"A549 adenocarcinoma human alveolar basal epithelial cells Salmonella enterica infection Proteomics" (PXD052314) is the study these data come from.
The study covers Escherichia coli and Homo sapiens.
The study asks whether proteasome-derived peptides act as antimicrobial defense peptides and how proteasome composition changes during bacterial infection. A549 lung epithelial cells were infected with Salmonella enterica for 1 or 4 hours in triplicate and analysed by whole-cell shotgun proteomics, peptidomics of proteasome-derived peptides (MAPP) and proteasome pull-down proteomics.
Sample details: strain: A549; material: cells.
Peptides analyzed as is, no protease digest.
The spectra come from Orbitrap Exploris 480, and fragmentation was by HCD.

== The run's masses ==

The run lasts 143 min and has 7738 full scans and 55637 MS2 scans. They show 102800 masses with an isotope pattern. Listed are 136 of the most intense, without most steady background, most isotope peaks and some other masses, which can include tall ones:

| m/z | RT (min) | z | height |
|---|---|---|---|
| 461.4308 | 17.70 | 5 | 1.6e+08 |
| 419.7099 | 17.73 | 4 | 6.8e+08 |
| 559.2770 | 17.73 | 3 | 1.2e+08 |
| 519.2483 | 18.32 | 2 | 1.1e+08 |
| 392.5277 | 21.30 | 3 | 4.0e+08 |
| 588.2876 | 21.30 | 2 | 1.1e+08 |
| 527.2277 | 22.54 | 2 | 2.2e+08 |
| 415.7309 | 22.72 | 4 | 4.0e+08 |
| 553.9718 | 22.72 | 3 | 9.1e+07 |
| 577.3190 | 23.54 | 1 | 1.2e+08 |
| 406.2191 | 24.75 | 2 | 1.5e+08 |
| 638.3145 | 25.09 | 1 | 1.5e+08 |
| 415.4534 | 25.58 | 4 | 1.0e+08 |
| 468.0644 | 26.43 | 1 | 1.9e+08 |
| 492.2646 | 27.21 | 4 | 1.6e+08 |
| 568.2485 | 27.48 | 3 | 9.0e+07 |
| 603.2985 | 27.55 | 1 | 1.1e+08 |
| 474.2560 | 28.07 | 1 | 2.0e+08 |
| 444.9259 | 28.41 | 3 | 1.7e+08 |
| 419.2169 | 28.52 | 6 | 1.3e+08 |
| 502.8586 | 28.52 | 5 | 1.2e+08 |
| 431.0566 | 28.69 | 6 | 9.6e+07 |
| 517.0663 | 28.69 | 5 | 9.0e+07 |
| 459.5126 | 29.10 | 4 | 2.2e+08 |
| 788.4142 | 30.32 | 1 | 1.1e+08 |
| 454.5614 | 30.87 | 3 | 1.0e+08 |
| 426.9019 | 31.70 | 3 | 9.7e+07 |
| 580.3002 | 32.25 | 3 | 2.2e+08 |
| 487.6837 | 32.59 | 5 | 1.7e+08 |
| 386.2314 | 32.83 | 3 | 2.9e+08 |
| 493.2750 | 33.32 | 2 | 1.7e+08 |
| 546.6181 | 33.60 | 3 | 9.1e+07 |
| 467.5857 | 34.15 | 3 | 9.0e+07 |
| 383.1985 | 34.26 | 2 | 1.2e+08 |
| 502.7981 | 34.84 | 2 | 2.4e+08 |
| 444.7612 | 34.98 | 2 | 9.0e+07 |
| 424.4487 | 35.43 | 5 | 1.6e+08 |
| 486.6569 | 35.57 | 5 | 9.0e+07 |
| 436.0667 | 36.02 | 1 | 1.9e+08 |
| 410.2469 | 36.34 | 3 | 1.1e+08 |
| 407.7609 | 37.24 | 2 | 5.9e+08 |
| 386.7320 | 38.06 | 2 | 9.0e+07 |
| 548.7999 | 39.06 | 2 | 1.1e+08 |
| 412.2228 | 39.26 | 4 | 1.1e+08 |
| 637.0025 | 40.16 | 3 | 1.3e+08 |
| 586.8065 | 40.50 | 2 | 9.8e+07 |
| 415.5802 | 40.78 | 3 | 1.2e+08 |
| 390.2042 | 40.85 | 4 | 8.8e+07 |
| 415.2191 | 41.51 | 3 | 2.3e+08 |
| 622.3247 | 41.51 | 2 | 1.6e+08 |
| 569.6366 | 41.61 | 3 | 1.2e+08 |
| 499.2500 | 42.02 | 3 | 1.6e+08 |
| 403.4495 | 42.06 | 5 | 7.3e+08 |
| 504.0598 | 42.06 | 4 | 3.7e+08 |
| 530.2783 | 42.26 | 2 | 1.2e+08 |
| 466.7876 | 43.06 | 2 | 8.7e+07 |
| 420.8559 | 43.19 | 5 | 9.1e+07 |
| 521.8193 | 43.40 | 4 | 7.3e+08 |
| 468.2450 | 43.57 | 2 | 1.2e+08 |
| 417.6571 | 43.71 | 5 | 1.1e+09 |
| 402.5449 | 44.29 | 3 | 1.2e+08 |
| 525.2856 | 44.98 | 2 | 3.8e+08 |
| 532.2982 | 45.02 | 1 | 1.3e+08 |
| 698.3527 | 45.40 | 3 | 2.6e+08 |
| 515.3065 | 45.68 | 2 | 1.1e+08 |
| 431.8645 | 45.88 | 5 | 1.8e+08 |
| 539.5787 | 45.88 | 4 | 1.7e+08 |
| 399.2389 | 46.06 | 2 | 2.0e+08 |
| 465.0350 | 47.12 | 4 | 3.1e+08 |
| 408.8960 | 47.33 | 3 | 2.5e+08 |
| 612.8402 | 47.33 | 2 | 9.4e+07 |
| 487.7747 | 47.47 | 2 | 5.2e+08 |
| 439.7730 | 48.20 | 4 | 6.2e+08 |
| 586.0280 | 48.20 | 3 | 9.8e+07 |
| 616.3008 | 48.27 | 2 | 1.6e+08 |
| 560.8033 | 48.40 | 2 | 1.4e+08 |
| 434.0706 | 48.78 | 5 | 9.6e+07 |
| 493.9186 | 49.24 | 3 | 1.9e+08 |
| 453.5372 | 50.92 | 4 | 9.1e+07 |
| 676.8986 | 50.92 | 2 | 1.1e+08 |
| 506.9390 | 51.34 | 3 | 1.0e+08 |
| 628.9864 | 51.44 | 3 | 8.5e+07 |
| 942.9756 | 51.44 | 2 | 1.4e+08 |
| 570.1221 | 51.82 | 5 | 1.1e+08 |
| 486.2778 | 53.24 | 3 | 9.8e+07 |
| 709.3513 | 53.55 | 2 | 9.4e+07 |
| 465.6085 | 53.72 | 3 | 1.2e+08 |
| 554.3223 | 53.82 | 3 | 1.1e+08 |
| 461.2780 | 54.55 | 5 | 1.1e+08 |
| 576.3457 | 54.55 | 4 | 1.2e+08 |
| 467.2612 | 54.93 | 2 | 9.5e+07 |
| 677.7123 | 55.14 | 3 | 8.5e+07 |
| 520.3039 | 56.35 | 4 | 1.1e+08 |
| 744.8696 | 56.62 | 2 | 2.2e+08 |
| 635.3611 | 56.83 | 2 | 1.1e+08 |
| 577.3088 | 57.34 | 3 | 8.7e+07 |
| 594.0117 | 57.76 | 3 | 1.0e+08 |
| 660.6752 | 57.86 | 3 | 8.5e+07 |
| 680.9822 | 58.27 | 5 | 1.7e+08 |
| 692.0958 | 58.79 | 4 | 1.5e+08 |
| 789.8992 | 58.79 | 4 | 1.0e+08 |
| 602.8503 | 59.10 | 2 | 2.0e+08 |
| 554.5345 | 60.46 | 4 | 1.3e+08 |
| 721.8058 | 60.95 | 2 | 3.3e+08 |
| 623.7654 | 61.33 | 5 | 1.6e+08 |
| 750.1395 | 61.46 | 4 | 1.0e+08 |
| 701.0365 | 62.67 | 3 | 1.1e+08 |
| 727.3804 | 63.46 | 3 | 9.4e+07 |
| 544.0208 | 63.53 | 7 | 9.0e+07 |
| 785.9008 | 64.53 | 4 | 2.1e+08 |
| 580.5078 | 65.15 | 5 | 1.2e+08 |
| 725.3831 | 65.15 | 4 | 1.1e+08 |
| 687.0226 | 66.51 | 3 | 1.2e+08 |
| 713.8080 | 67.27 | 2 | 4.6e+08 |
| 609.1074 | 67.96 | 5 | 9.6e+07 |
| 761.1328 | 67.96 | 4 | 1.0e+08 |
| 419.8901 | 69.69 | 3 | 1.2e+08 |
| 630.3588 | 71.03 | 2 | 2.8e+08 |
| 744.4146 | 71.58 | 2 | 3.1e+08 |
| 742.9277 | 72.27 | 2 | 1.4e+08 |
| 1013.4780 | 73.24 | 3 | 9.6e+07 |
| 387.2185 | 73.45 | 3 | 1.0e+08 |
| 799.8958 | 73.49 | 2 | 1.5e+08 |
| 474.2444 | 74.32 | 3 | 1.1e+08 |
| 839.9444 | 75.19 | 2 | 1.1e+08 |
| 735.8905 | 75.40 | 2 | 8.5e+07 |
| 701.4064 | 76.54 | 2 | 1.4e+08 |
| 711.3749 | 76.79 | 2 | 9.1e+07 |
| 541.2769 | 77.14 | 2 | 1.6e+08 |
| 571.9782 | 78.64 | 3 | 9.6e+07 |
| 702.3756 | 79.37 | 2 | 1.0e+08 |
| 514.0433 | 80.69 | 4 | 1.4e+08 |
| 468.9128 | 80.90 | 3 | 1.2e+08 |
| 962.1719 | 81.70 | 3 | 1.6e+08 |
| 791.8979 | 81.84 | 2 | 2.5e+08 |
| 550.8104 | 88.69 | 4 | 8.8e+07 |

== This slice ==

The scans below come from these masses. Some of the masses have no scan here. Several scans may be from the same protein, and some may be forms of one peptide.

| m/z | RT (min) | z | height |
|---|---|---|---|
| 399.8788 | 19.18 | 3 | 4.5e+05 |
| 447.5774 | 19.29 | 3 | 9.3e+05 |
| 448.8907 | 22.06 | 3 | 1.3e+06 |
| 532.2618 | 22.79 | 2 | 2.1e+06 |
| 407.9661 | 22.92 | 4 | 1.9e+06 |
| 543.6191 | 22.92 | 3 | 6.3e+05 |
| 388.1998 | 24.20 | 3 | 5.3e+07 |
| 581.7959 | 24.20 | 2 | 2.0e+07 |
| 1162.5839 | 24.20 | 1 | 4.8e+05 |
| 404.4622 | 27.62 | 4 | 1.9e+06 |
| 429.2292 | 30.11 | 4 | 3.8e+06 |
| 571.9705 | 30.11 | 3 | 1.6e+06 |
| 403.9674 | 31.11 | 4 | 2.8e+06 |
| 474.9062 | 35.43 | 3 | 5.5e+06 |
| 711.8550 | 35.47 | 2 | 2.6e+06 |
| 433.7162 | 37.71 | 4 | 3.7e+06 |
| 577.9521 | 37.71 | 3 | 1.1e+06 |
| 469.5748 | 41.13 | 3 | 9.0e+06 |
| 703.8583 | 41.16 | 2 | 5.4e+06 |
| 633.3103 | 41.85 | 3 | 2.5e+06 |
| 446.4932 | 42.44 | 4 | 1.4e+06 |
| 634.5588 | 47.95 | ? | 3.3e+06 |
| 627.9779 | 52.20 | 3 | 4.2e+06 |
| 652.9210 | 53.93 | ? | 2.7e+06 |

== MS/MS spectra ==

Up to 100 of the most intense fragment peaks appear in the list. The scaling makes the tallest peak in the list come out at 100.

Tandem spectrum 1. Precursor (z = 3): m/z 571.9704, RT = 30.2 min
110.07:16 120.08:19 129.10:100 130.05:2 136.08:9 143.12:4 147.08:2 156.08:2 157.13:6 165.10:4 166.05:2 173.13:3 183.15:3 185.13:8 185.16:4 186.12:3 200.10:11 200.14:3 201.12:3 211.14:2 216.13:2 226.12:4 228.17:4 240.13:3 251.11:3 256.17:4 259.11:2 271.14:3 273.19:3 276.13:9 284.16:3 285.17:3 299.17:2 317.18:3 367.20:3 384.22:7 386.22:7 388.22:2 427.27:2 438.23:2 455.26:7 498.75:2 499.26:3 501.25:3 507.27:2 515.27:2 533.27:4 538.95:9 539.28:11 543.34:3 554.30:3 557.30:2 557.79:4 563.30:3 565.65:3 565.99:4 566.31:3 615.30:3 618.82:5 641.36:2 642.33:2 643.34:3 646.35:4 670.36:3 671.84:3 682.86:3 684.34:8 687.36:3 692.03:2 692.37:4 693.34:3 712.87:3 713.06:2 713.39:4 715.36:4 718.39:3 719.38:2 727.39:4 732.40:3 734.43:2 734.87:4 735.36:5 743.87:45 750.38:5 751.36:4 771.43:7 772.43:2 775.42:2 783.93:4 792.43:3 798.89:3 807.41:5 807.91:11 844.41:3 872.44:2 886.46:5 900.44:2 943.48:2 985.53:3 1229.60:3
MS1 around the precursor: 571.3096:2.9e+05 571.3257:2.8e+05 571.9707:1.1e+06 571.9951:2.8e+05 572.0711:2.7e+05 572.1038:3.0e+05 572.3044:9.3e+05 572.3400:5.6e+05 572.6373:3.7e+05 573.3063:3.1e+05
Rank 1: VKGSIDEVDKRVHMT, confident, 99%
Source protein: 26S proteasome non-ATPase regulatory subunit 13 (PSMD13, Q9UNM6)
Annotation: y13^2+ at 743.87 | imm(H) at 110.07 | y14^3+ isotope at 539.28 | y14^2+ at 807.91 | y14^3+ at 538.95 | y6 at 771.43 | y6^2+ at 386.22 | y7 at 886.46 | y13-NH3^2+ at 735.36 | y13-H2O^2+ at 734.87 | y9^2+ at 557.79 | b2 at 228.17 | y12^2+ at 715.36 | y10 at 1229.60 | y10^2+ at 615.30 | y5 at 643.34 | y11^2+ at 671.84 | y8 at 985.53 | y2 at 251.11 | b13^2+ at 732.40 | b2-NH3 at 211.14 | b9 at 943.48

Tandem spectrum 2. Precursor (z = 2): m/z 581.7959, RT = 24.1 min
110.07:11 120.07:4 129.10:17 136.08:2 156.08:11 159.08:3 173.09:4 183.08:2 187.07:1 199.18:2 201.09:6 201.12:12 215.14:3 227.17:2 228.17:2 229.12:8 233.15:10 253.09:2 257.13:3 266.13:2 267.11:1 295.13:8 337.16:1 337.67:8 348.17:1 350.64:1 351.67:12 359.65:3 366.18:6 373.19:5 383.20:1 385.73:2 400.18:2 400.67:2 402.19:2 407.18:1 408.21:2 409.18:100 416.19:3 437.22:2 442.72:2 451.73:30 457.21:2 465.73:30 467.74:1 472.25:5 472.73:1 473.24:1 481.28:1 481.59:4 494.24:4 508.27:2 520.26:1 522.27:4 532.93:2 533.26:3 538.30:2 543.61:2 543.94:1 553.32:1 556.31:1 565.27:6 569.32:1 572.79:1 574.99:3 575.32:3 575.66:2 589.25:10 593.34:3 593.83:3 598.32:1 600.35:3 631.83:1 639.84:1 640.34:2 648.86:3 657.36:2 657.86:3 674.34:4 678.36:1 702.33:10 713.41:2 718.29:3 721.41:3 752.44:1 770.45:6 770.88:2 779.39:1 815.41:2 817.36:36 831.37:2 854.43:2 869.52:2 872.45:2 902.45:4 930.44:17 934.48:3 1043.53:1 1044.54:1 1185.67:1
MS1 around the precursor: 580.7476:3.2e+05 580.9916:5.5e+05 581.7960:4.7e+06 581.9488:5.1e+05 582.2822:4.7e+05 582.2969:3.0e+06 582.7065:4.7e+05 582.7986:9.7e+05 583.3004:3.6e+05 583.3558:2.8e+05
Rank 1: VEHQAHDILT, confident, 99%
Source protein: 26S proteasome non-ATPase regulatory subunit 13 (PSMD13, Q9UNM6)
Annotation: b7^2+ at 409.18 | b7 at 817.36 | b8^2+ at 465.73 | b8 at 930.44 | b6^2+ at 351.67 | a2 at 201.12 | imm(H) at 110.07 | b6 at 702.33 | y2 at 233.15 | b2 at 229.12 | b5 at 565.27 | b3 at 366.18 | y1 at 120.07 | b9^2+ at 522.27 | a8 at 902.45 | a6 at 674.34 | b4 at 494.24 | y8 at 934.48 | y2-H2O at 215.14 | b7-NH3^2+ at 400.67 | internal HQ at 266.13 | internal IL at 227.17 | b7-H2O^2+ at 400.18 | b8-NH3^2+ at 457.21 | internal IL-CO at 199.18 | internal HD at 253.09 | b9 at 1043.53 | internal HQA at 337.16 | y5 at 598.32 | b3-H2O at 348.17 | p-H2O^2+ at 572.79 | internal EH at 267.11 | y8^2+ at 467.74
Apparently also in the isolation window: EAVKQGSATVGLKSKTH (3+), giving y1 at 156.08 | b2 at 201.09 | y2 at 257.13 | y4 at 472.25 | b5 at 556.31 | y5 at 600.35 | y7 at 770.45 | y8 at 869.52

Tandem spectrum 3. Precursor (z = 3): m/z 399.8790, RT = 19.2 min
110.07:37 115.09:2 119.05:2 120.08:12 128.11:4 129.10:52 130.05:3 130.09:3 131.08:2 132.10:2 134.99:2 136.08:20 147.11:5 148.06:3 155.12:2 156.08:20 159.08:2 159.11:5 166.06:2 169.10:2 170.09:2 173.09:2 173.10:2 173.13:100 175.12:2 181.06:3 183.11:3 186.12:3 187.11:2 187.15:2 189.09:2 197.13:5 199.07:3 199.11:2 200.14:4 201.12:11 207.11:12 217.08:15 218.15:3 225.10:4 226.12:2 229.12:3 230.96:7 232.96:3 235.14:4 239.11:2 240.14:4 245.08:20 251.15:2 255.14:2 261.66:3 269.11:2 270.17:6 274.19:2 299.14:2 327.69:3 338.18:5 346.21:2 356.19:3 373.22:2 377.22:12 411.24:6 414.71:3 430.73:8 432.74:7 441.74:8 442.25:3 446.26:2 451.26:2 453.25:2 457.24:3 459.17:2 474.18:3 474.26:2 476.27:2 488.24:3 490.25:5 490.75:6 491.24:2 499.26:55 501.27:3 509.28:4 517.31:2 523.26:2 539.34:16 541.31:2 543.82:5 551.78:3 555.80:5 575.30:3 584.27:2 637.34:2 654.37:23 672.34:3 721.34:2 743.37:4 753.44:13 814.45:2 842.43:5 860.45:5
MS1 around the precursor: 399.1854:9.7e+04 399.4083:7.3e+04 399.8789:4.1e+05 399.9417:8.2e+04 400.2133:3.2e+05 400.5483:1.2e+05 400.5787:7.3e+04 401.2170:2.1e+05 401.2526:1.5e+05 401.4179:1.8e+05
Rank 1: SIDEVDKRVH, confident, 99%
Source protein: 26S proteasome non-ATPase regulatory subunit 13 (PSMD13, Q9UNM6)
Annotation: a2 at 173.13 | y8^2+ at 499.26 | imm(H) at 110.07 | y5 at 654.37 | y1 at 156.08 | internal DE at 245.08 | y4 at 539.34 | internal DE-CO at 217.08 | y6 at 753.44 | y6^2+ at 377.22 | b2 at 201.12 | y7^2+ at 441.74 | y7-H2O^2+ at 432.74 | y8-NH3^2+ at 490.75 | y4^2+ at 270.17 | y3 at 411.24 | y8-H2O^2+ at 490.25 | y9^2+ at 555.80 | y4-NH3^2+ at 261.66 | y5^2+ at 327.69 | b2-H2O at 183.11 | internal ID at 229.12 | y5-NH3 at 637.34 | y2 at 255.14 | internal DEVD at 459.17

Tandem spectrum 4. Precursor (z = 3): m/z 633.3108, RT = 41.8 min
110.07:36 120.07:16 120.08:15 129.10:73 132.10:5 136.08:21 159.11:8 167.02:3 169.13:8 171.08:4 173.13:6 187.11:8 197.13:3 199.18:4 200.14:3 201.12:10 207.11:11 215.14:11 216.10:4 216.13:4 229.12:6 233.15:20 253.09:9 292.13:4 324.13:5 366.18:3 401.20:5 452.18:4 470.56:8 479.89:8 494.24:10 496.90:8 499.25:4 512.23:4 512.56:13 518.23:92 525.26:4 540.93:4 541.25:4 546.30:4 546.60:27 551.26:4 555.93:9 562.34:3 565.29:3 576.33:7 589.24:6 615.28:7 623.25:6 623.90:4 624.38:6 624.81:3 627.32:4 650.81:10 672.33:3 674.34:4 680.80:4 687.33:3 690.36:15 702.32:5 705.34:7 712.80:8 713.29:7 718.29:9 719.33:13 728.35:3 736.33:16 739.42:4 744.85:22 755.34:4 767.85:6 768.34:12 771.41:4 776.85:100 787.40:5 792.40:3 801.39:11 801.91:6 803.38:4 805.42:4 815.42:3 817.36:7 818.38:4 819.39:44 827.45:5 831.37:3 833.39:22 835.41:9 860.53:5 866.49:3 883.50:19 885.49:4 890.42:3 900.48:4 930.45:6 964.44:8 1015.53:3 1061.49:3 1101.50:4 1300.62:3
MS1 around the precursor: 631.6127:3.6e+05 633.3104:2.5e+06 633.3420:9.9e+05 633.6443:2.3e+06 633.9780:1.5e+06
Compared with scan 2, this peptide measures about 735.33 Da heavier. The peaks in common include scan 2's y1 and y2. Moved by the same mass, divided by the ion's charge: scan 2's b2 to 964.44 (b8 here), b3 to 1101.50 (b9 here), b5 to 1300.62 (b11 here), b6^2+ to 719.33 (b12^2+ here), b7^2+ to 776.85 (b13^2+ here).
Rank 1: KSMEM[+15.9949]LVEHQAHDILT, possible, 50% / KSM[+15.9949]EMLVEHQAHDILT, possible, 45%
The doubt is over which residue is modified.
Source protein: 26S proteasome non-ATPase regulatory subunit 13 (PSMD13, Q9UNM6)
Annotation (top candidate): b13^2+ at 776.85 | imm(H) at 110.07 | b14^2+ at 833.39 | y2 at 233.15 | b6 at 736.33 | y1 at 120.07 | b12^2+ at 719.33 | b13-NH3^2+ at 768.34 | y2-H2O at 215.14 | b11^2+ at 650.81 | internal VEHQ at 494.24 | b7 at 835.41 | b8 at 964.44 | b10^2+ at 615.28 | b13-H2O^2+ at 767.85 | b5 at 623.25 | internal AHD at 324.13 | b7-CH4SO at 771.41 | b2 at 216.13 | p-H2O^3+ at 627.32 | b7-NH3 at 818.38 | b9^2+ at 551.26 | b9 at 1101.50 | internal VEH at 366.18 | b11 at 1300.62

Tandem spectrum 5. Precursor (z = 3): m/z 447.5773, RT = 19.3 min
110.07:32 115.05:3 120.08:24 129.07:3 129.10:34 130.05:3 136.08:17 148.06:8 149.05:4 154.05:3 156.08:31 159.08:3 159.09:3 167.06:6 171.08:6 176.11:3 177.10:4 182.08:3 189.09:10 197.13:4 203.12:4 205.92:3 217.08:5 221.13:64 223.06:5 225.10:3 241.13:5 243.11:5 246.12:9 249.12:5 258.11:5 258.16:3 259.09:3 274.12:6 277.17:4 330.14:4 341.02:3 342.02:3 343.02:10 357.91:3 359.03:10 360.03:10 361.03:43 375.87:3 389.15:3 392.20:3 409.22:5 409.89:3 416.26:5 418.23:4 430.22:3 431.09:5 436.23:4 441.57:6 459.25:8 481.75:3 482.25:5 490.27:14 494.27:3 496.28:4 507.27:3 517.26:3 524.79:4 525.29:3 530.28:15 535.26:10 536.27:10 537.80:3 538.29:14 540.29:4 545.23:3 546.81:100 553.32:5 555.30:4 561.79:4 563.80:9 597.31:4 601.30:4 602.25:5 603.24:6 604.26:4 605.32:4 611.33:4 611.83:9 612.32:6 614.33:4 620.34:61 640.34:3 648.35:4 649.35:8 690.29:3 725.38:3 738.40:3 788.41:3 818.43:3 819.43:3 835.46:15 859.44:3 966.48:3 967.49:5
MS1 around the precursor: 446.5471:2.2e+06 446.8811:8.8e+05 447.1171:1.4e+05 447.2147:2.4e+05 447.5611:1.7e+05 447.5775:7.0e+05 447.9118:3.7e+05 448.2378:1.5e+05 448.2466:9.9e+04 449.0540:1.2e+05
Rank 1: TFTRPANHRQL, confident, 99%
Source protein: 26S proteasome non-ATPase regulatory subunit 13 (PSMD13, Q9UNM6)
Annotation: y9^2+ at 546.81 | a2 at 221.13 | y10^2+ at 620.34 | imm(H) at 110.07 | imm(F) at 120.08 | y7 at 835.46 | y9-NH3^2+ at 538.29 | internal NHRQ at 536.27 | y10-NH3^2+ at 611.83 | p-H2O^3+ at 441.57 | y3 at 416.26 | y4 at 553.32 | b2 at 249.12 | y8^2+ at 496.28 | y10-H2O^2+ at 611.33 | y7^2+ at 418.23 | b10^2+ at 605.32 | y4^2+ at 277.17 | y9-H2O^2+ at 537.80 | y6 at 738.40 | internal TR at 258.16 | b7 at 788.41 | y7-NH3 isotope at 819.43 | y7-NH3 at 818.43
Apparently also in the isolation window: QRYSLSGGGTSSH (3+), giving y1 at 156.08 | y2 at 243.11 | y3 at 330.14 | b4 at 535.26 | y6 at 545.23 | b5 at 648.35

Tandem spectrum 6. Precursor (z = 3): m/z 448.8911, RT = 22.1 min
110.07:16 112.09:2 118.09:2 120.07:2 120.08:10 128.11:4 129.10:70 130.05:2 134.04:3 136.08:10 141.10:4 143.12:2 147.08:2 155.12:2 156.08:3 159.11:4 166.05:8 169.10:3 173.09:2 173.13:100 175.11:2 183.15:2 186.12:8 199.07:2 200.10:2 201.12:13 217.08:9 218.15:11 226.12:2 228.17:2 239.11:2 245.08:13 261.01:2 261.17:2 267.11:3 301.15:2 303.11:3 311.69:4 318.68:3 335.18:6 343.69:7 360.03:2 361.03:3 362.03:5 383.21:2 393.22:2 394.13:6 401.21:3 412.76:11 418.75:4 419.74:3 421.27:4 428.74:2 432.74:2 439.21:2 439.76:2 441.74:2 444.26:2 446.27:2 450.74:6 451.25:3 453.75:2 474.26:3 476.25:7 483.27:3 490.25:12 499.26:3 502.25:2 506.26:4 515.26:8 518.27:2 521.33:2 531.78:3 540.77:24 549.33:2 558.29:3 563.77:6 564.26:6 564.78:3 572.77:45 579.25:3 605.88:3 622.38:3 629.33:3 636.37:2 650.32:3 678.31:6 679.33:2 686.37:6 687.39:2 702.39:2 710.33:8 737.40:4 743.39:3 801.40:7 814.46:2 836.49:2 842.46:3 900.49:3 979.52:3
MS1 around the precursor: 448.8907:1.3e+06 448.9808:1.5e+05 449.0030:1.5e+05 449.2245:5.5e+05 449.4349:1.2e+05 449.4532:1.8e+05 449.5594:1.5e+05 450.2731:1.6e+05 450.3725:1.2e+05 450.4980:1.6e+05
Relative to scan 3, this peptide measures about 147.04 Da heavier. The peaks in common include scan 3's b2. Shifted by that mass, divided by the ion's charge: scan 3's y1 to 303.11 (y2 here), y4 to 686.37 (y5 here), y4^2+ to 343.69 (y5^2+ here), y5 to 801.40 (y6 here), y5^2+ to 401.21 (y6^2+ here).
Rank 1: SIDEVDKRVHM[+15.9949], confident, 99%
Source protein: 26S proteasome non-ATPase regulatory subunit 13 (PSMD13, Q9UNM6)
Annotation: a2 at 173.13 | y9^2+ at 572.77 | y9-CH4SO^2+ at 540.77 | imm(H) at 110.07 | b2 at 201.12 | y1 at 166.05 | y8^2+ at 515.26 | y6 at 801.40 | y5^2+ at 343.69 | y5-NH3^2+ at 335.18 | y9-NH3^2+ at 564.26 | y5 at 686.37 | y9-H2O^2+ at 563.77 | y7^2+ at 450.74 | y5-CH4SO^2+ at 311.69 | y8-H2O^2+ at 506.26 | y2 at 303.11 | y6^2+ at 401.21 | y5-CH4SO at 622.38 | internal KRVH at 521.33 | y2-CH4SO at 239.11 | imm(R-NH3) at 112.09

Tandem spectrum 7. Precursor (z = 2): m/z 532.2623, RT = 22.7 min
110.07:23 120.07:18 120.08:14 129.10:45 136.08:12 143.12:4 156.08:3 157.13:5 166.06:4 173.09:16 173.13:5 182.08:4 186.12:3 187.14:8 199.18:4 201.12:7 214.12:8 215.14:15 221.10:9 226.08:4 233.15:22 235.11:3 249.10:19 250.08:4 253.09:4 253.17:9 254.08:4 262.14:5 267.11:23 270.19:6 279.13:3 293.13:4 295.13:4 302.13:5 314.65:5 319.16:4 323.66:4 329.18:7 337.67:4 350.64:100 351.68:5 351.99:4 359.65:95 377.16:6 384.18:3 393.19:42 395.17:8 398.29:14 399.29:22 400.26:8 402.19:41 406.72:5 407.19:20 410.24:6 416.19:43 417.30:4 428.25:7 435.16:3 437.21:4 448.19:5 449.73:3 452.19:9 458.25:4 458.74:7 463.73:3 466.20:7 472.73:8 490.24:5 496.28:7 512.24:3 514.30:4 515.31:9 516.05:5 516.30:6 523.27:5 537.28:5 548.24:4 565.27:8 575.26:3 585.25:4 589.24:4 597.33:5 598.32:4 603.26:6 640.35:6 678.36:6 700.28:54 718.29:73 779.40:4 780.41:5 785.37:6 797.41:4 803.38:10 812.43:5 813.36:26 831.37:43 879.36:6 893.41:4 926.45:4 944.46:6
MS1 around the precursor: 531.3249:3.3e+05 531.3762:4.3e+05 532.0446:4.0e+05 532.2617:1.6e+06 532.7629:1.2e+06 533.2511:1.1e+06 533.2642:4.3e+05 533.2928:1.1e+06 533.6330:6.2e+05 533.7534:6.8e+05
Compared with scan 2, this peptide measures about 99.07 Da lighter. Shared peaks include that scan's y1, y2 and y5. Shifted by that mass, divided by the ion's charge: scan 2's b3 to 267.11 (b2 here), b4 to 395.17 (b3 here), b5 to 466.20 (b4 here), b6 to 603.26 (b5 here), b6^2+ to 302.13 (b5^2+ here).
Rank 1: EHQAHDILT, confident, 99%
Source protein: 26S proteasome non-ATPase regulatory subunit 13 (PSMD13, Q9UNM6)
Annotation: b6-H2O^2+ at 350.64 | b6^2+ at 359.65 | b6 at 718.29 | b6-H2O at 700.28 | b7 at 831.37 | b7^2+ at 416.19 | b7-H2O at 813.36 | imm(H) at 110.07 | b2 at 267.11 | y2 at 233.15 | b7-H2O^2+ at 407.19 | b2-H2O at 249.10 | y1 at 120.07 | y2-H2O at 215.14 | a7 at 803.38 | internal QAHD at 452.19 | b3 at 395.17 | b8^2+ at 472.73 | b4 at 466.20 | y8-H2O^2+ at 458.74 | b5 at 603.26 | b3-H2O at 377.16 | b8 at 944.46 | b4-H2O at 448.19 | b5^2+ at 302.13 | b5-H2O^2+ at 293.13 | internal AHDI at 437.21 | b5-H2O at 585.25 | b8-H2O at 926.45 | y7 at 797.41 | y7-H2O at 779.40 | internal HD at 253.09 | y5 at 598.32 | b8-H2O^2+ at 463.73

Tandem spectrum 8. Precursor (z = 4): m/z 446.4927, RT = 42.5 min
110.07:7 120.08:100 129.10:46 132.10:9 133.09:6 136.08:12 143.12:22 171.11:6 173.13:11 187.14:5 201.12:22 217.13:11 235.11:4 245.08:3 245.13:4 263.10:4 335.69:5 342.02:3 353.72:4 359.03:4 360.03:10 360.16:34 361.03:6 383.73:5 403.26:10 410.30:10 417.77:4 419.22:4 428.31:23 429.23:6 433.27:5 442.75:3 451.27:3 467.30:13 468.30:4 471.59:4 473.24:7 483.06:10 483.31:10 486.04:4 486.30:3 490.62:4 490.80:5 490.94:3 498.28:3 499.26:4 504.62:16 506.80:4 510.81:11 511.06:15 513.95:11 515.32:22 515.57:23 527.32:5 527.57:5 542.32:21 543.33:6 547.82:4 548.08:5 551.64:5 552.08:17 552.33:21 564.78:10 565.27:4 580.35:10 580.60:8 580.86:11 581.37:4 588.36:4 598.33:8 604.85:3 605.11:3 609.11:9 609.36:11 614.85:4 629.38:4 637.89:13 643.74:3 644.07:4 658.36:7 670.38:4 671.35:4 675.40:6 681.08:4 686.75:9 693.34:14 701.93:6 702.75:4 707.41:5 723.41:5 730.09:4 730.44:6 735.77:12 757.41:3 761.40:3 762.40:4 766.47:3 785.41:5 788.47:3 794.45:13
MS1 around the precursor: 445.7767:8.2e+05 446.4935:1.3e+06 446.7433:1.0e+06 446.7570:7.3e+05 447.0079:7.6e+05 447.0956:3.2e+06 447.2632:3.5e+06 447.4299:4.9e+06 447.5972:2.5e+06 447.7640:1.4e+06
Rank 1: GLVKGSIDEVDKRVHM, probable, 90%
Source protein: 26S proteasome non-ATPase regulatory subunit 13 (PSMD13, Q9UNM6)
Annotation: a2 at 143.12 | y12^2+ at 693.34 | y9^2+ at 564.78 | imm(H) at 110.07 | b2 at 171.11 | y6 at 785.41 | y5^2+ at 335.69 | y5 at 670.38 | y7^2+ at 442.75 | y13^2+ at 757.41

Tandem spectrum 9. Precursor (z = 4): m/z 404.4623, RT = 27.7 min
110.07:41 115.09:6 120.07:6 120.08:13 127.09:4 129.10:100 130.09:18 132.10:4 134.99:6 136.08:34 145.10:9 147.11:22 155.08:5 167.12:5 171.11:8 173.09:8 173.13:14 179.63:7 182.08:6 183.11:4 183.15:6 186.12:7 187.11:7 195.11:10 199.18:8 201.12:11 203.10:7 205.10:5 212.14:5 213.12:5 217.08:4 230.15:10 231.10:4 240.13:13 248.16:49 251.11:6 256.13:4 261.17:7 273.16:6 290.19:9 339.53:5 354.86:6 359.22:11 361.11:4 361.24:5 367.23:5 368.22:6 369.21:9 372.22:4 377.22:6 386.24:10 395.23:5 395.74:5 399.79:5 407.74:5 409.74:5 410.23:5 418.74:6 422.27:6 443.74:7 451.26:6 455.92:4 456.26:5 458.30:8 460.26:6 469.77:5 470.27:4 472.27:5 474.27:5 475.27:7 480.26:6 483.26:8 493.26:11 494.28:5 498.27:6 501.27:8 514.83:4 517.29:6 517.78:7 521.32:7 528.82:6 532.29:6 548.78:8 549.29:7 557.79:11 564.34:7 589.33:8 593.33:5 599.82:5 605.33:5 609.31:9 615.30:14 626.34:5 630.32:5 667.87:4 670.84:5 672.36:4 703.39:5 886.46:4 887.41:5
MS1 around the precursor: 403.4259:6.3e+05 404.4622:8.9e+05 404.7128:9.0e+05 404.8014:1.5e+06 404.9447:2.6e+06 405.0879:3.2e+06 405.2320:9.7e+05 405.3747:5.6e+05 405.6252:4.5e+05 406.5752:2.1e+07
Compared with scan 1, the neutral mass is about 99.07 Da lighter. The peaks in common include that scan's y2, y7, y9^2+ and y10^2+.
Rank 1: KGSIDEVDKRVHMT, confident, 99%
Source protein: 26S proteasome non-ATPase regulatory subunit 13 (PSMD13, Q9UNM6)
Annotation: imm(H) at 110.07 | y10^2+ at 615.30 | y9^2+ at 557.79 | y8^2+ at 493.26 | b4 at 386.24 | b4-NH3 at 369.21 | y9-H2O^2+ at 548.78 | b5-H2O at 483.26 | b5 at 501.27 | b2 at 186.12 | y7^2+ at 443.74 | b3 at 273.16 | b4-H2O at 368.22 | y2 at 251.11 | y1 at 120.07 | b6 at 630.32 | b11-H2O^2+ at 605.33 | y7 at 886.46 | b3-NH3 at 256.13

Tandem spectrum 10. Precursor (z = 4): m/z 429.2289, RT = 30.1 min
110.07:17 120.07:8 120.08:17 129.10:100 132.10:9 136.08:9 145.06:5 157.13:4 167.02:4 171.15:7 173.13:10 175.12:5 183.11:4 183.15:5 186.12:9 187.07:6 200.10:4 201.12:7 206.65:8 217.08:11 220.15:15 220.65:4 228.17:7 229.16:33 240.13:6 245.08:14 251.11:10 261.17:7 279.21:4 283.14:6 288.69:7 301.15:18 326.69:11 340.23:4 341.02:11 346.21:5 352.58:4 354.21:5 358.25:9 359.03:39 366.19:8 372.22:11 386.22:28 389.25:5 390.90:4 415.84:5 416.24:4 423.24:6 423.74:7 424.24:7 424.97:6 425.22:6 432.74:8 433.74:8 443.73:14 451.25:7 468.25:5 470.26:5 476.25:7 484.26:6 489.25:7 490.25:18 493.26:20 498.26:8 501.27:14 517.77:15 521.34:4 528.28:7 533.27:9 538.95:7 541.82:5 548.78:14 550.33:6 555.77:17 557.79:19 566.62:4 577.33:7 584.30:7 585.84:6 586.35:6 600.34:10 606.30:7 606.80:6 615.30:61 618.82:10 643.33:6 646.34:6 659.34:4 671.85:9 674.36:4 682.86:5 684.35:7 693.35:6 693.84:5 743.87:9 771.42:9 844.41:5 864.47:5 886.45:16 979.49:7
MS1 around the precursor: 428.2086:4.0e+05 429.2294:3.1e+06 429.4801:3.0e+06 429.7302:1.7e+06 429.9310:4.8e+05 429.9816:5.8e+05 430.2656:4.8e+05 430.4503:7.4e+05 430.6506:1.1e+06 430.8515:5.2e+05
Same neutral mass as scan 1, in a different charge state and at about the same time. Shared peaks include that scan's y6, y6^2+, y7, y9^2+, y10^2+, y11^2+, y13^2+ and y14^3+.
Rank 1: VKGSIDEVDKRVHMT, confident, 99%
Source protein: 26S proteasome non-ATPase regulatory subunit 13 (PSMD13, Q9UNM6)
Annotation: y10^2+ at 615.30 | y6^2+ at 386.22 | y8^2+ at 493.26 | y9^2+ at 557.79 | imm(H) at 110.07 | y7 at 886.45 | y9-H2O^2+ at 548.78 | y7^2+ at 443.73 | b4 at 372.22 | b6 at 600.34 | y2 at 251.11 | y6 at 771.42 | y13^2+ at 743.87 | y11^2+ at 671.85 | y1 at 120.07 | b2 at 228.17 | y14^3+ at 538.95 | y10-H2O^2+ at 606.30 | y8-H2O^2+ at 484.26 | p-NH3^4+ isotope at 425.22 | p-NH3^4+ at 424.97 | y5 at 643.33 | b4-H2O at 354.21

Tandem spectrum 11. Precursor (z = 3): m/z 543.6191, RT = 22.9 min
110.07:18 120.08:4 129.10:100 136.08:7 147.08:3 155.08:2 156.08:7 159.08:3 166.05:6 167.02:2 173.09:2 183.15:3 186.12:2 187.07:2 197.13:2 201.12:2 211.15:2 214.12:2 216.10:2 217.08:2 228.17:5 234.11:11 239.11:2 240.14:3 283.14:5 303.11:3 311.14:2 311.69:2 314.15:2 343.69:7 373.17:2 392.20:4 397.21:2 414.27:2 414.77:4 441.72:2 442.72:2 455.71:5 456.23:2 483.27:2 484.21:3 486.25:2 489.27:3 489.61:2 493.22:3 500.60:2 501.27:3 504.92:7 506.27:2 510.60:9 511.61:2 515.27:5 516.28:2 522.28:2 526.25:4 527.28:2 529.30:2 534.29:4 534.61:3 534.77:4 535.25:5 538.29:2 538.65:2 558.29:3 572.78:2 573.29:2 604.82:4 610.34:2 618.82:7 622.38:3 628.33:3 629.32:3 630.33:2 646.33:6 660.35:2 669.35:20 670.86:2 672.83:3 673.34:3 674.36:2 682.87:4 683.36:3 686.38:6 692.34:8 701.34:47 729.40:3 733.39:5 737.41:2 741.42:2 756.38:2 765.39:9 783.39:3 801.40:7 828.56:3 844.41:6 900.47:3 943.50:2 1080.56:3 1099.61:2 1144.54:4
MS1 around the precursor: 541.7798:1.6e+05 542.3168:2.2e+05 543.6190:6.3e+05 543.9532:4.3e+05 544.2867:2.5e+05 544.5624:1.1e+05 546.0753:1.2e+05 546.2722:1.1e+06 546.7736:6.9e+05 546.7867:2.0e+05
Relative to scan 6, the neutral mass is about 284.18 Da heavier. Shared peaks include that scan's y1, y5, y5^2+, y6, y8^2+ and y9^2+.
Rank 1: VKGSIDEVDKRVHM[+15.9949], confident, 99%
Source protein: 26S proteasome non-ATPase regulatory subunit 13 (PSMD13, Q9UNM6)
Annotation: y12^2+ at 701.34 | y5-NH3 at 669.35 | imm(H) at 110.07 | y13^3+ at 510.60 | y13^2+ at 765.39 | y12-H2O^2+ at 692.34 | y5^2+ at 343.69 | y6 at 801.40 | y1 at 166.05 | y5 at 686.38 | y13-CH4SO^2+ at 733.39 | b2 at 228.17 | y8^2+ at 515.27 | y6-H2O^2+ at 392.20 | y9 at 1144.54 | y10^2+ at 629.32 | y11^2+ isotope at 673.34 | y6-H2O at 783.39 | y5-CH4SO at 622.38 | y7 at 900.47 | y4 at 558.29 | y11^2+ at 672.83 | internal GSID at 373.17 | y9^2+ at 572.78 | y2-CH4SO at 239.11 | y5-CH4SO^2+ at 311.69 | b2-NH3 at 211.15 | y8-CH4SO^2+ at 483.27 | b10-H2O^2+ at 527.28

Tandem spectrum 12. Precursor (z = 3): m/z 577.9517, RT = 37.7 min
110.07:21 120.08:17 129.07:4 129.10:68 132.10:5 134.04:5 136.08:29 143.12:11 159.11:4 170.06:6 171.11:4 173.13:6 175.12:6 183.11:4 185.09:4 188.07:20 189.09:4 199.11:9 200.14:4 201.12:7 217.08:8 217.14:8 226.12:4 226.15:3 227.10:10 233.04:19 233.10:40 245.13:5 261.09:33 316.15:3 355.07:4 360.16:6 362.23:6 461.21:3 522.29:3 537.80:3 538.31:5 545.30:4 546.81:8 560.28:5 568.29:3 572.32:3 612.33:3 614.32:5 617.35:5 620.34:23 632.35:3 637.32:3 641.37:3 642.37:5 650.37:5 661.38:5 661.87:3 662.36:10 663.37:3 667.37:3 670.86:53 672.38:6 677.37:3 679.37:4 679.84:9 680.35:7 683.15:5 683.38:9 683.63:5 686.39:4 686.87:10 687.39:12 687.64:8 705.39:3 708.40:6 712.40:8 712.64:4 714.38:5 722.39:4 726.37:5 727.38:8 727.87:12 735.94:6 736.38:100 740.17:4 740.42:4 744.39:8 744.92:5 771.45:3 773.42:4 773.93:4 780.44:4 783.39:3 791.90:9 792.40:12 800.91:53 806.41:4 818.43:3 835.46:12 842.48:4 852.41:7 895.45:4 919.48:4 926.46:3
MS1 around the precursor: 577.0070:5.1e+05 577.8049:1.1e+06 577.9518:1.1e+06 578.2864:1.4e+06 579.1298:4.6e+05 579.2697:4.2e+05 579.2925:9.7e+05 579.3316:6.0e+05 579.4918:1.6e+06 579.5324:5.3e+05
Against scan 5, this peptide measures about 391.12 Da heavier. Shared peaks include scan 5's y7, y9^2+ and y10^2+.
Rank 1: MEMTFTRPANHRQL, confident, 99%
Source protein: 26S proteasome non-ATPase regulatory subunit 13 (PSMD13, Q9UNM6)
Annotation: y12^2+ at 736.38 | y13^2+ at 800.91 | y11^2+ at 670.86 | a2 at 233.10 | b2 at 261.09 | y10^2+ at 620.34 | imm(H) at 110.07 | imm(F) at 120.08 | y7 at 835.46 | y13-NH3^2+ at 792.40 | y12-NH3^2+ at 727.87 | y11-NH3^2+ at 662.36 | y13-H2O^2+ at 791.90 | y12-H2O^2+ at 727.38 | y9^2+ at 546.81 | y1 at 132.10 | y5 at 667.37 | y7-NH3 at 818.43 | y9-H2O^2+ at 537.80

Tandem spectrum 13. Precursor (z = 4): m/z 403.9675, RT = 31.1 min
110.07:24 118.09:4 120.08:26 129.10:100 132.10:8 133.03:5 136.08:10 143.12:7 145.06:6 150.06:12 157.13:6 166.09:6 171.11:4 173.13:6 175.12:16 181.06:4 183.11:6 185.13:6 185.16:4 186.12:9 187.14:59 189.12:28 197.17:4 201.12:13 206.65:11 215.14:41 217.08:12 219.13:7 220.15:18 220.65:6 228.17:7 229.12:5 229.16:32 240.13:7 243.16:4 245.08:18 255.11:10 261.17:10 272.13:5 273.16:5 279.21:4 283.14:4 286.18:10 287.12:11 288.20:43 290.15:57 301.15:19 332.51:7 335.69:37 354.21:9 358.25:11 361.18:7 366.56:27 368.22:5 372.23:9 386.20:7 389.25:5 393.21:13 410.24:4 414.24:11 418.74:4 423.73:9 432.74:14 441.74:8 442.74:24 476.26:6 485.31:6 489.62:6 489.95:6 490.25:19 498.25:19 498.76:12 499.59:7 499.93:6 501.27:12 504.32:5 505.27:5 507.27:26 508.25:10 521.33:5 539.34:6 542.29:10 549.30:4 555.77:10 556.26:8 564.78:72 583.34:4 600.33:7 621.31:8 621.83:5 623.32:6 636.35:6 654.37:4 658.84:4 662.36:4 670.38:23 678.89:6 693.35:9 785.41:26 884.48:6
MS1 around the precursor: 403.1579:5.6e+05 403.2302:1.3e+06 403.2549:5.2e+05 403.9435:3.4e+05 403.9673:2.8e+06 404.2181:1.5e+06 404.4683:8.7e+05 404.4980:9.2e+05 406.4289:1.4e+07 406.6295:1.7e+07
Compared with scan 11, this peptide measures about 15.99 Da lighter. The peaks in common include that scan's b2. Shifted by that mass, divided by the ion's charge: that scan's y1 to 150.06, y4 to 542.29, y5 to 670.38, y5^2+ to 335.69, y6 to 785.41.
Rank 1: VKGSIDEVDKRVHM, confident, 99%
Source protein: 26S proteasome non-ATPase regulatory subunit 13 (PSMD13, Q9UNM6)
Annotation: y9^2+ at 564.78 | y5^2+ at 335.69 | y8^2+ at 507.27 | y6 at 785.41 | y7^2+ at 442.74 | imm(H) at 110.07 | y5 at 670.38 | y8-H2O^2+ at 498.25 | y6^2+ at 393.21 | y1 at 150.06 | y8-NH3^2+ at 498.76 | y2 at 287.12 | y9-H2O^2+ at 555.77 | y4 at 542.29 | b4 at 372.23 | y12^2+ at 693.35 | b4-H2O at 354.21 | y10^2+ at 621.31 | y9-NH3^2+ at 556.26 | b2 at 228.17 | b6 at 600.33 | y7 at 884.48 | b5 at 485.31 | internal KRVH at 521.33 | y13^3+ at 505.27 | b5^2+ at 243.16

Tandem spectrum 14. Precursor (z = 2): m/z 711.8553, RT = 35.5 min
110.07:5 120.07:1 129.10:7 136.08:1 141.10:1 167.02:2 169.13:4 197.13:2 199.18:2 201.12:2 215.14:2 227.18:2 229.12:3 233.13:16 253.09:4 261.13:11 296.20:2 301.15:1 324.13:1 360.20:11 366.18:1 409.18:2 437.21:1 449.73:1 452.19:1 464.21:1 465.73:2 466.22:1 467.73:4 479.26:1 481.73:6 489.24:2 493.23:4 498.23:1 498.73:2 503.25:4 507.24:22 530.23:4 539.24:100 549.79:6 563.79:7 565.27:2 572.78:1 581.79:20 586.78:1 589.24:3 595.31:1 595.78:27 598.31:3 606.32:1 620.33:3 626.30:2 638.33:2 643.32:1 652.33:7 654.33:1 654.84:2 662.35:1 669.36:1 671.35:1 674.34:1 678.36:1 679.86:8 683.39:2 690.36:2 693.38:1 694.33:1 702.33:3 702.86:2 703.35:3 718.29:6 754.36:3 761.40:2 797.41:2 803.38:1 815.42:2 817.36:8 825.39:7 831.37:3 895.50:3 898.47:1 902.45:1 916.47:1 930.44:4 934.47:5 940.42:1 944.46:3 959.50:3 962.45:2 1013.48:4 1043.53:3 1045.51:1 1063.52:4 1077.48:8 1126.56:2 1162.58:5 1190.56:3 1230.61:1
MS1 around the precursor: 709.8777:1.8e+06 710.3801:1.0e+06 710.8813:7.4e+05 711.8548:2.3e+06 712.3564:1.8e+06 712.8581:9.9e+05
Against scan 2, this peptide measures about 260.12 Da heavier. Recurring here: that scan's y1, y5 and y8. Moved by the same mass: that scan's b2 to 489.24 (b4 here), b3 to 626.30 (b5 here), b4 to 754.36 (b6 here), b5 to 825.39 (b7 here), b6 to 962.45 (b8 here).
Rank 1: M[+15.9949]LVEHQAHDILT, confident, 99%
Source protein: 26S proteasome non-ATPase regulatory subunit 13 (PSMD13, Q9UNM6)
Annotation: b9^2+ at 539.24 | b10^2+ at 595.78 | a2 at 233.13 | b2 at 261.13 | b3 at 360.20 | p-CH4SO^2+ at 679.86 | b9 at 1077.48 | b7 at 825.39 | b11^2+ at 652.33 | b8^2+ at 481.73 | imm(H) at 110.07 | y10 at 1162.58 | y8 at 934.47 | y9 at 1063.52 | b9-H2O^2+ at 530.23 | b9-CH4SO at 1013.48 | internal HD at 253.09 | b10 at 1190.56 | y5 at 598.31 | b6 at 754.36 | p-NH3^2+ at 703.35 | internal VE at 229.12 | b8 at 962.45 | b5 at 626.30 | b2-CH4SO at 197.13 | p-H2O^2+ at 702.86 | b10-CH4SO at 1126.56 | internal VE-CO at 201.12 | b7-CH4SO at 761.40 | b3-CH4SO at 296.20 | b4 at 489.24 | y2-H2O at 215.14 | y7 at 797.41 | internal IL at 227.18 | internal IL-CO at 199.18 | b6-CH4SO at 690.36 | b11-H2O^2+ at 643.32 | internal LVEH at 479.26 | y9-H2O at 1045.51 | internal VEH at 366.18 | y6 at 669.36 | internal AHDI at 437.21 | b10-H2O^2+ at 586.78 | internal AHD at 324.13 | y1 at 120.07 | internal QAHD at 452.19

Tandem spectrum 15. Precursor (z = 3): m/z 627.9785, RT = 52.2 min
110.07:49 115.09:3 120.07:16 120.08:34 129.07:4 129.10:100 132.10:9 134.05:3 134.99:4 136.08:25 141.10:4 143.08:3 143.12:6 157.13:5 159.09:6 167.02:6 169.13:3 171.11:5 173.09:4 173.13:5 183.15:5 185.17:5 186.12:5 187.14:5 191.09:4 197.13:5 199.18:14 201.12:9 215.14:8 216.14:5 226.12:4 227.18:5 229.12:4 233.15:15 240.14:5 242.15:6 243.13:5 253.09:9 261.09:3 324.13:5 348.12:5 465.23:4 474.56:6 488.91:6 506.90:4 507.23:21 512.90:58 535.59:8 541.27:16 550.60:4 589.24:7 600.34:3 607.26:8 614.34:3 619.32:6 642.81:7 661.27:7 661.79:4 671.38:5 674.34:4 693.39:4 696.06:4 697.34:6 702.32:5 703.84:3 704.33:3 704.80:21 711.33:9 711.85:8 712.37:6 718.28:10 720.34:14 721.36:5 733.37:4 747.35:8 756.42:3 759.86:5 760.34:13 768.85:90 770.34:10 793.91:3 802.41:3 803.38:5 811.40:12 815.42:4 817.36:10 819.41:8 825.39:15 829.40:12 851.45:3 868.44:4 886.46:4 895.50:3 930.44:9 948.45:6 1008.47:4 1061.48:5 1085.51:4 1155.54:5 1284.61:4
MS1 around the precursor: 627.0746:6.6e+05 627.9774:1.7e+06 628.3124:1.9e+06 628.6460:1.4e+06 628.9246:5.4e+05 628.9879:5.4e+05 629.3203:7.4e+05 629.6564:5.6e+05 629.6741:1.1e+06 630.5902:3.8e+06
Against scan 2, the neutral mass is about 719.34 Da heavier. Recurring here: scan 2's y1 and y2. Shifted by that mass, divided by the ion's charge: that scan's b2 to 948.45 (b8 here), b3 to 1085.51 (b9 here), b5 to 1284.61 (b11 here), b6^2+ to 711.33 (b12^2+ here), b7^2+ to 768.85 (b13^2+ here).
Rank 1: KSMEMLVEHQAHDILT, confident, 99%
Source protein: 26S proteasome non-ATPase regulatory subunit 13 (PSMD13, Q9UNM6)
Annotation: b13^2+ at 768.85 | imm(H) at 110.07 | y1 at 120.07 | b14^2+ at 825.39 | y2 at 233.15 | b6 at 720.34 | b13-NH3^2+ at 760.34 | b8-H2O at 930.44 | b12^2+ at 711.33 | y2-H2O at 215.14 | b7 at 819.41 | b5 at 607.26 | b5-H2O at 589.24 | b11^2+ at 642.81 | b8 at 948.45 | b2 at 216.14 | internal SME at 348.12 | internal AHD at 324.13 | b11 at 1284.61 | b9 at 1085.51

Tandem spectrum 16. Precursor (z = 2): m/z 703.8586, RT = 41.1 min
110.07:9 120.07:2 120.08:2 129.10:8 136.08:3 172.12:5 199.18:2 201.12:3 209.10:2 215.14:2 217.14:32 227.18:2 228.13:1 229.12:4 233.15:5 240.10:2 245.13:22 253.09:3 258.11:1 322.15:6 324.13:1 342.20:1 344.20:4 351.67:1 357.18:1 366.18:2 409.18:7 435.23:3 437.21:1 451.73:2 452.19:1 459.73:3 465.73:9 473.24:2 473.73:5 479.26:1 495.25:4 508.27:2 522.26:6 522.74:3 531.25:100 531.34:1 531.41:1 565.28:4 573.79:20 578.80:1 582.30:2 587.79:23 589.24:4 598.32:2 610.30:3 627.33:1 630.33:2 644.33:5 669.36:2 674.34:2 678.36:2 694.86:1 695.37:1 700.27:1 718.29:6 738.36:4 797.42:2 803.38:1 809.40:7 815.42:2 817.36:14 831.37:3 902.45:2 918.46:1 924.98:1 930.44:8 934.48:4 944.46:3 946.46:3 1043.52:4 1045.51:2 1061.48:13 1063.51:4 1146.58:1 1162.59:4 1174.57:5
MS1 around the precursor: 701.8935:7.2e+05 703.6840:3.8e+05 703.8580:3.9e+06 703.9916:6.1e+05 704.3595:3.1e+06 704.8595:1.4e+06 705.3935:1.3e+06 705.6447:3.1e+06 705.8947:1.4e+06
Compared with scan 14, this peptide measures about 15.99 Da lighter. Recurring here: that scan's y1, y5, y6, y7, y8, y9 and y10. Shifted by that mass: scan 14's b2 to 245.13, b3 to 344.20, b4 to 473.24, b5 to 610.30, b6 to 738.36.
Rank 1: MLVEHQAHDILT, confident, 99%
Source protein: 26S proteasome non-ATPase regulatory subunit 13 (PSMD13, Q9UNM6)
Annotation: b9^2+ at 531.25 | a2 at 217.14 | b10^2+ at 587.79 | b2 at 245.13 | b9 at 1061.48 | imm(H) at 110.07 | b7 at 809.40 | y2 at 233.15 | b11^2+ at 644.33 | b8^2+ at 473.73 | b10 at 1174.57 | b3 at 344.20 | y8 at 934.48 | b6 at 738.36 | internal VE at 229.12 | y9 at 1063.51 | y10 at 1162.59 | internal HD at 253.09 | internal VE-CO at 201.12 | b8 at 946.46 | b5 at 610.30 | y2-H2O at 215.14 | a5 at 582.30 | b4 at 473.24 | internal VEH at 366.18 | y5 at 598.32 | internal IL-CO at 199.18 | internal IL at 227.18 | y1 at 120.07 | internal AH at 209.10 | y6 at 669.36 | y9-H2O at 1045.51 | y7 at 797.42 | a8 at 918.46 | a10 at 1146.58 | p-H2O^2+ at 694.86 | internal LVE at 342.20 | internal QAHD at 452.19 | internal LVEH at 479.26 | internal AHD at 324.13 | internal AHDI at 437.21

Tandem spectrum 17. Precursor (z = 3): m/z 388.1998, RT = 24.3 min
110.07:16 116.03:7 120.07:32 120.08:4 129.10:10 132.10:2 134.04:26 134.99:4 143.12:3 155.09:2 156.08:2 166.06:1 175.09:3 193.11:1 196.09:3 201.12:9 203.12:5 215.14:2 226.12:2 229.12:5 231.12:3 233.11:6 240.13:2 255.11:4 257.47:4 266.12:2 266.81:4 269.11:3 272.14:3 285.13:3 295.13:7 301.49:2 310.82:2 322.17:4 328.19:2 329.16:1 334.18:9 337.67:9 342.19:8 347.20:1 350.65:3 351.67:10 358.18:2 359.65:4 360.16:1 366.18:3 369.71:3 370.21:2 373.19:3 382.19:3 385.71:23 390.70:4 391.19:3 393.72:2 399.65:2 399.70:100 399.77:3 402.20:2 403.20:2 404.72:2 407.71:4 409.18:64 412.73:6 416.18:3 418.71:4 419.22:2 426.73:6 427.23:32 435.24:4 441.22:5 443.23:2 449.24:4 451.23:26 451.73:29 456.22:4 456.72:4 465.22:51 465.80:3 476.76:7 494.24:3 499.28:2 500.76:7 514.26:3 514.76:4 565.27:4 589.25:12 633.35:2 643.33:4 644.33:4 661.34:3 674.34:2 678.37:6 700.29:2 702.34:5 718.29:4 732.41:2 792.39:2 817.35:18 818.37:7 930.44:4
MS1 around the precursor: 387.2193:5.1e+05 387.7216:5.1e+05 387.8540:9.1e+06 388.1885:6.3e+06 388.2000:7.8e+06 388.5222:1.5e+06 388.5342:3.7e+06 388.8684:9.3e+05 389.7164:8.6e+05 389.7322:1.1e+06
The same neutral mass as scan 2, in a different charge state and at about the same time. Shared peaks include that scan's b4, b5, b6, b6^2+, b7, b7^2+, b8 and y1.
Rank 1: VEHQAHDILT, confident, 99%
Source protein: 26S proteasome non-ATPase regulatory subunit 13 (PSMD13, Q9UNM6)
Annotation: b7^2+ at 409.18 | y1 at 120.07 | b7 at 817.35 | imm(H) at 110.07 | b6^2+ at 351.67 | a2 at 201.12 | b2 at 229.12 | b6 at 702.34 | b8 at 930.44 | y7-NH3^2+ at 390.70 | b8-H2O^2+ at 456.72 | b5 at 565.27 | p-H2O^3+ at 382.19 | b3 at 366.18 | b4 at 494.24 | a6 at 674.34 | y2-H2O at 215.14

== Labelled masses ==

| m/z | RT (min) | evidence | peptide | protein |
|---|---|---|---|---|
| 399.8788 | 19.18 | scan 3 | SIDEVDKRVH | PSMD13 |
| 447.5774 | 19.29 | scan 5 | TFTRPANHRQL | PSMD13 |
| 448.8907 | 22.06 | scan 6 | SIDEVDKRVHM[+15.9949] | PSMD13 |
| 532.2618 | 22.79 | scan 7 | EHQAHDILT | PSMD13 |
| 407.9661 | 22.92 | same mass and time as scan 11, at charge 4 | VKGSIDEVDKRVHM[+15.9949] | PSMD13 |
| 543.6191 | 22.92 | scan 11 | VKGSIDEVDKRVHM[+15.9949] | PSMD13 |
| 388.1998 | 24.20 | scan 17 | VEHQAHDILT | PSMD13 |
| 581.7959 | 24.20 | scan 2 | VEHQAHDILT | PSMD13 |
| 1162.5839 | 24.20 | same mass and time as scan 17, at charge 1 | VEHQAHDILT | PSMD13 |
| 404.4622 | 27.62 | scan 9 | KGSIDEVDKRVHMT | PSMD13 |
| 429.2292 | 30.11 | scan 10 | VKGSIDEVDKRVHMT | PSMD13 |
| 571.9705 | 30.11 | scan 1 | VKGSIDEVDKRVHMT | PSMD13 |
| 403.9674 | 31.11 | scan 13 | VKGSIDEVDKRVHM | PSMD13 |
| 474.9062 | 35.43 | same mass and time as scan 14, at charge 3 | M[+15.9949]LVEHQAHDILT | PSMD13 |
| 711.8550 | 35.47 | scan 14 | M[+15.9949]LVEHQAHDILT | PSMD13 |
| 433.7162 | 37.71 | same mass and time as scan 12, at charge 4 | MEMTFTRPANHRQL | PSMD13 |
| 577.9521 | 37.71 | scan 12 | MEMTFTRPANHRQL | PSMD13 |
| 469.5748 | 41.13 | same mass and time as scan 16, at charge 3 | MLVEHQAHDILT | PSMD13 |
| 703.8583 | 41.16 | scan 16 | MLVEHQAHDILT | PSMD13 |
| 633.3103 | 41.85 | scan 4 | KSMEM[+15.9949]LVEHQAHDILT (site uncertain) | PSMD13 |
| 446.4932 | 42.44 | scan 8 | GLVKGSIDEVDKRVHM | PSMD13 |
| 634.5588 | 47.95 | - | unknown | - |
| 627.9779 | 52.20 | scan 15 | KSMEMLVEHQAHDILT | PSMD13 |
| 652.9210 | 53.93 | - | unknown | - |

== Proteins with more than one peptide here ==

- Scans 1, 2, 3, 4, 5, 6, 7, 8, 9, 10, 11, 12, 13, 14, 15, 16 and 17: 12 peptides of 26S proteasome non-ATPase regulatory subunit 13 (PSMD13, Q9UNM6). These scans cover residues 278-291, 318-334 and 361-376 of its 376 residues.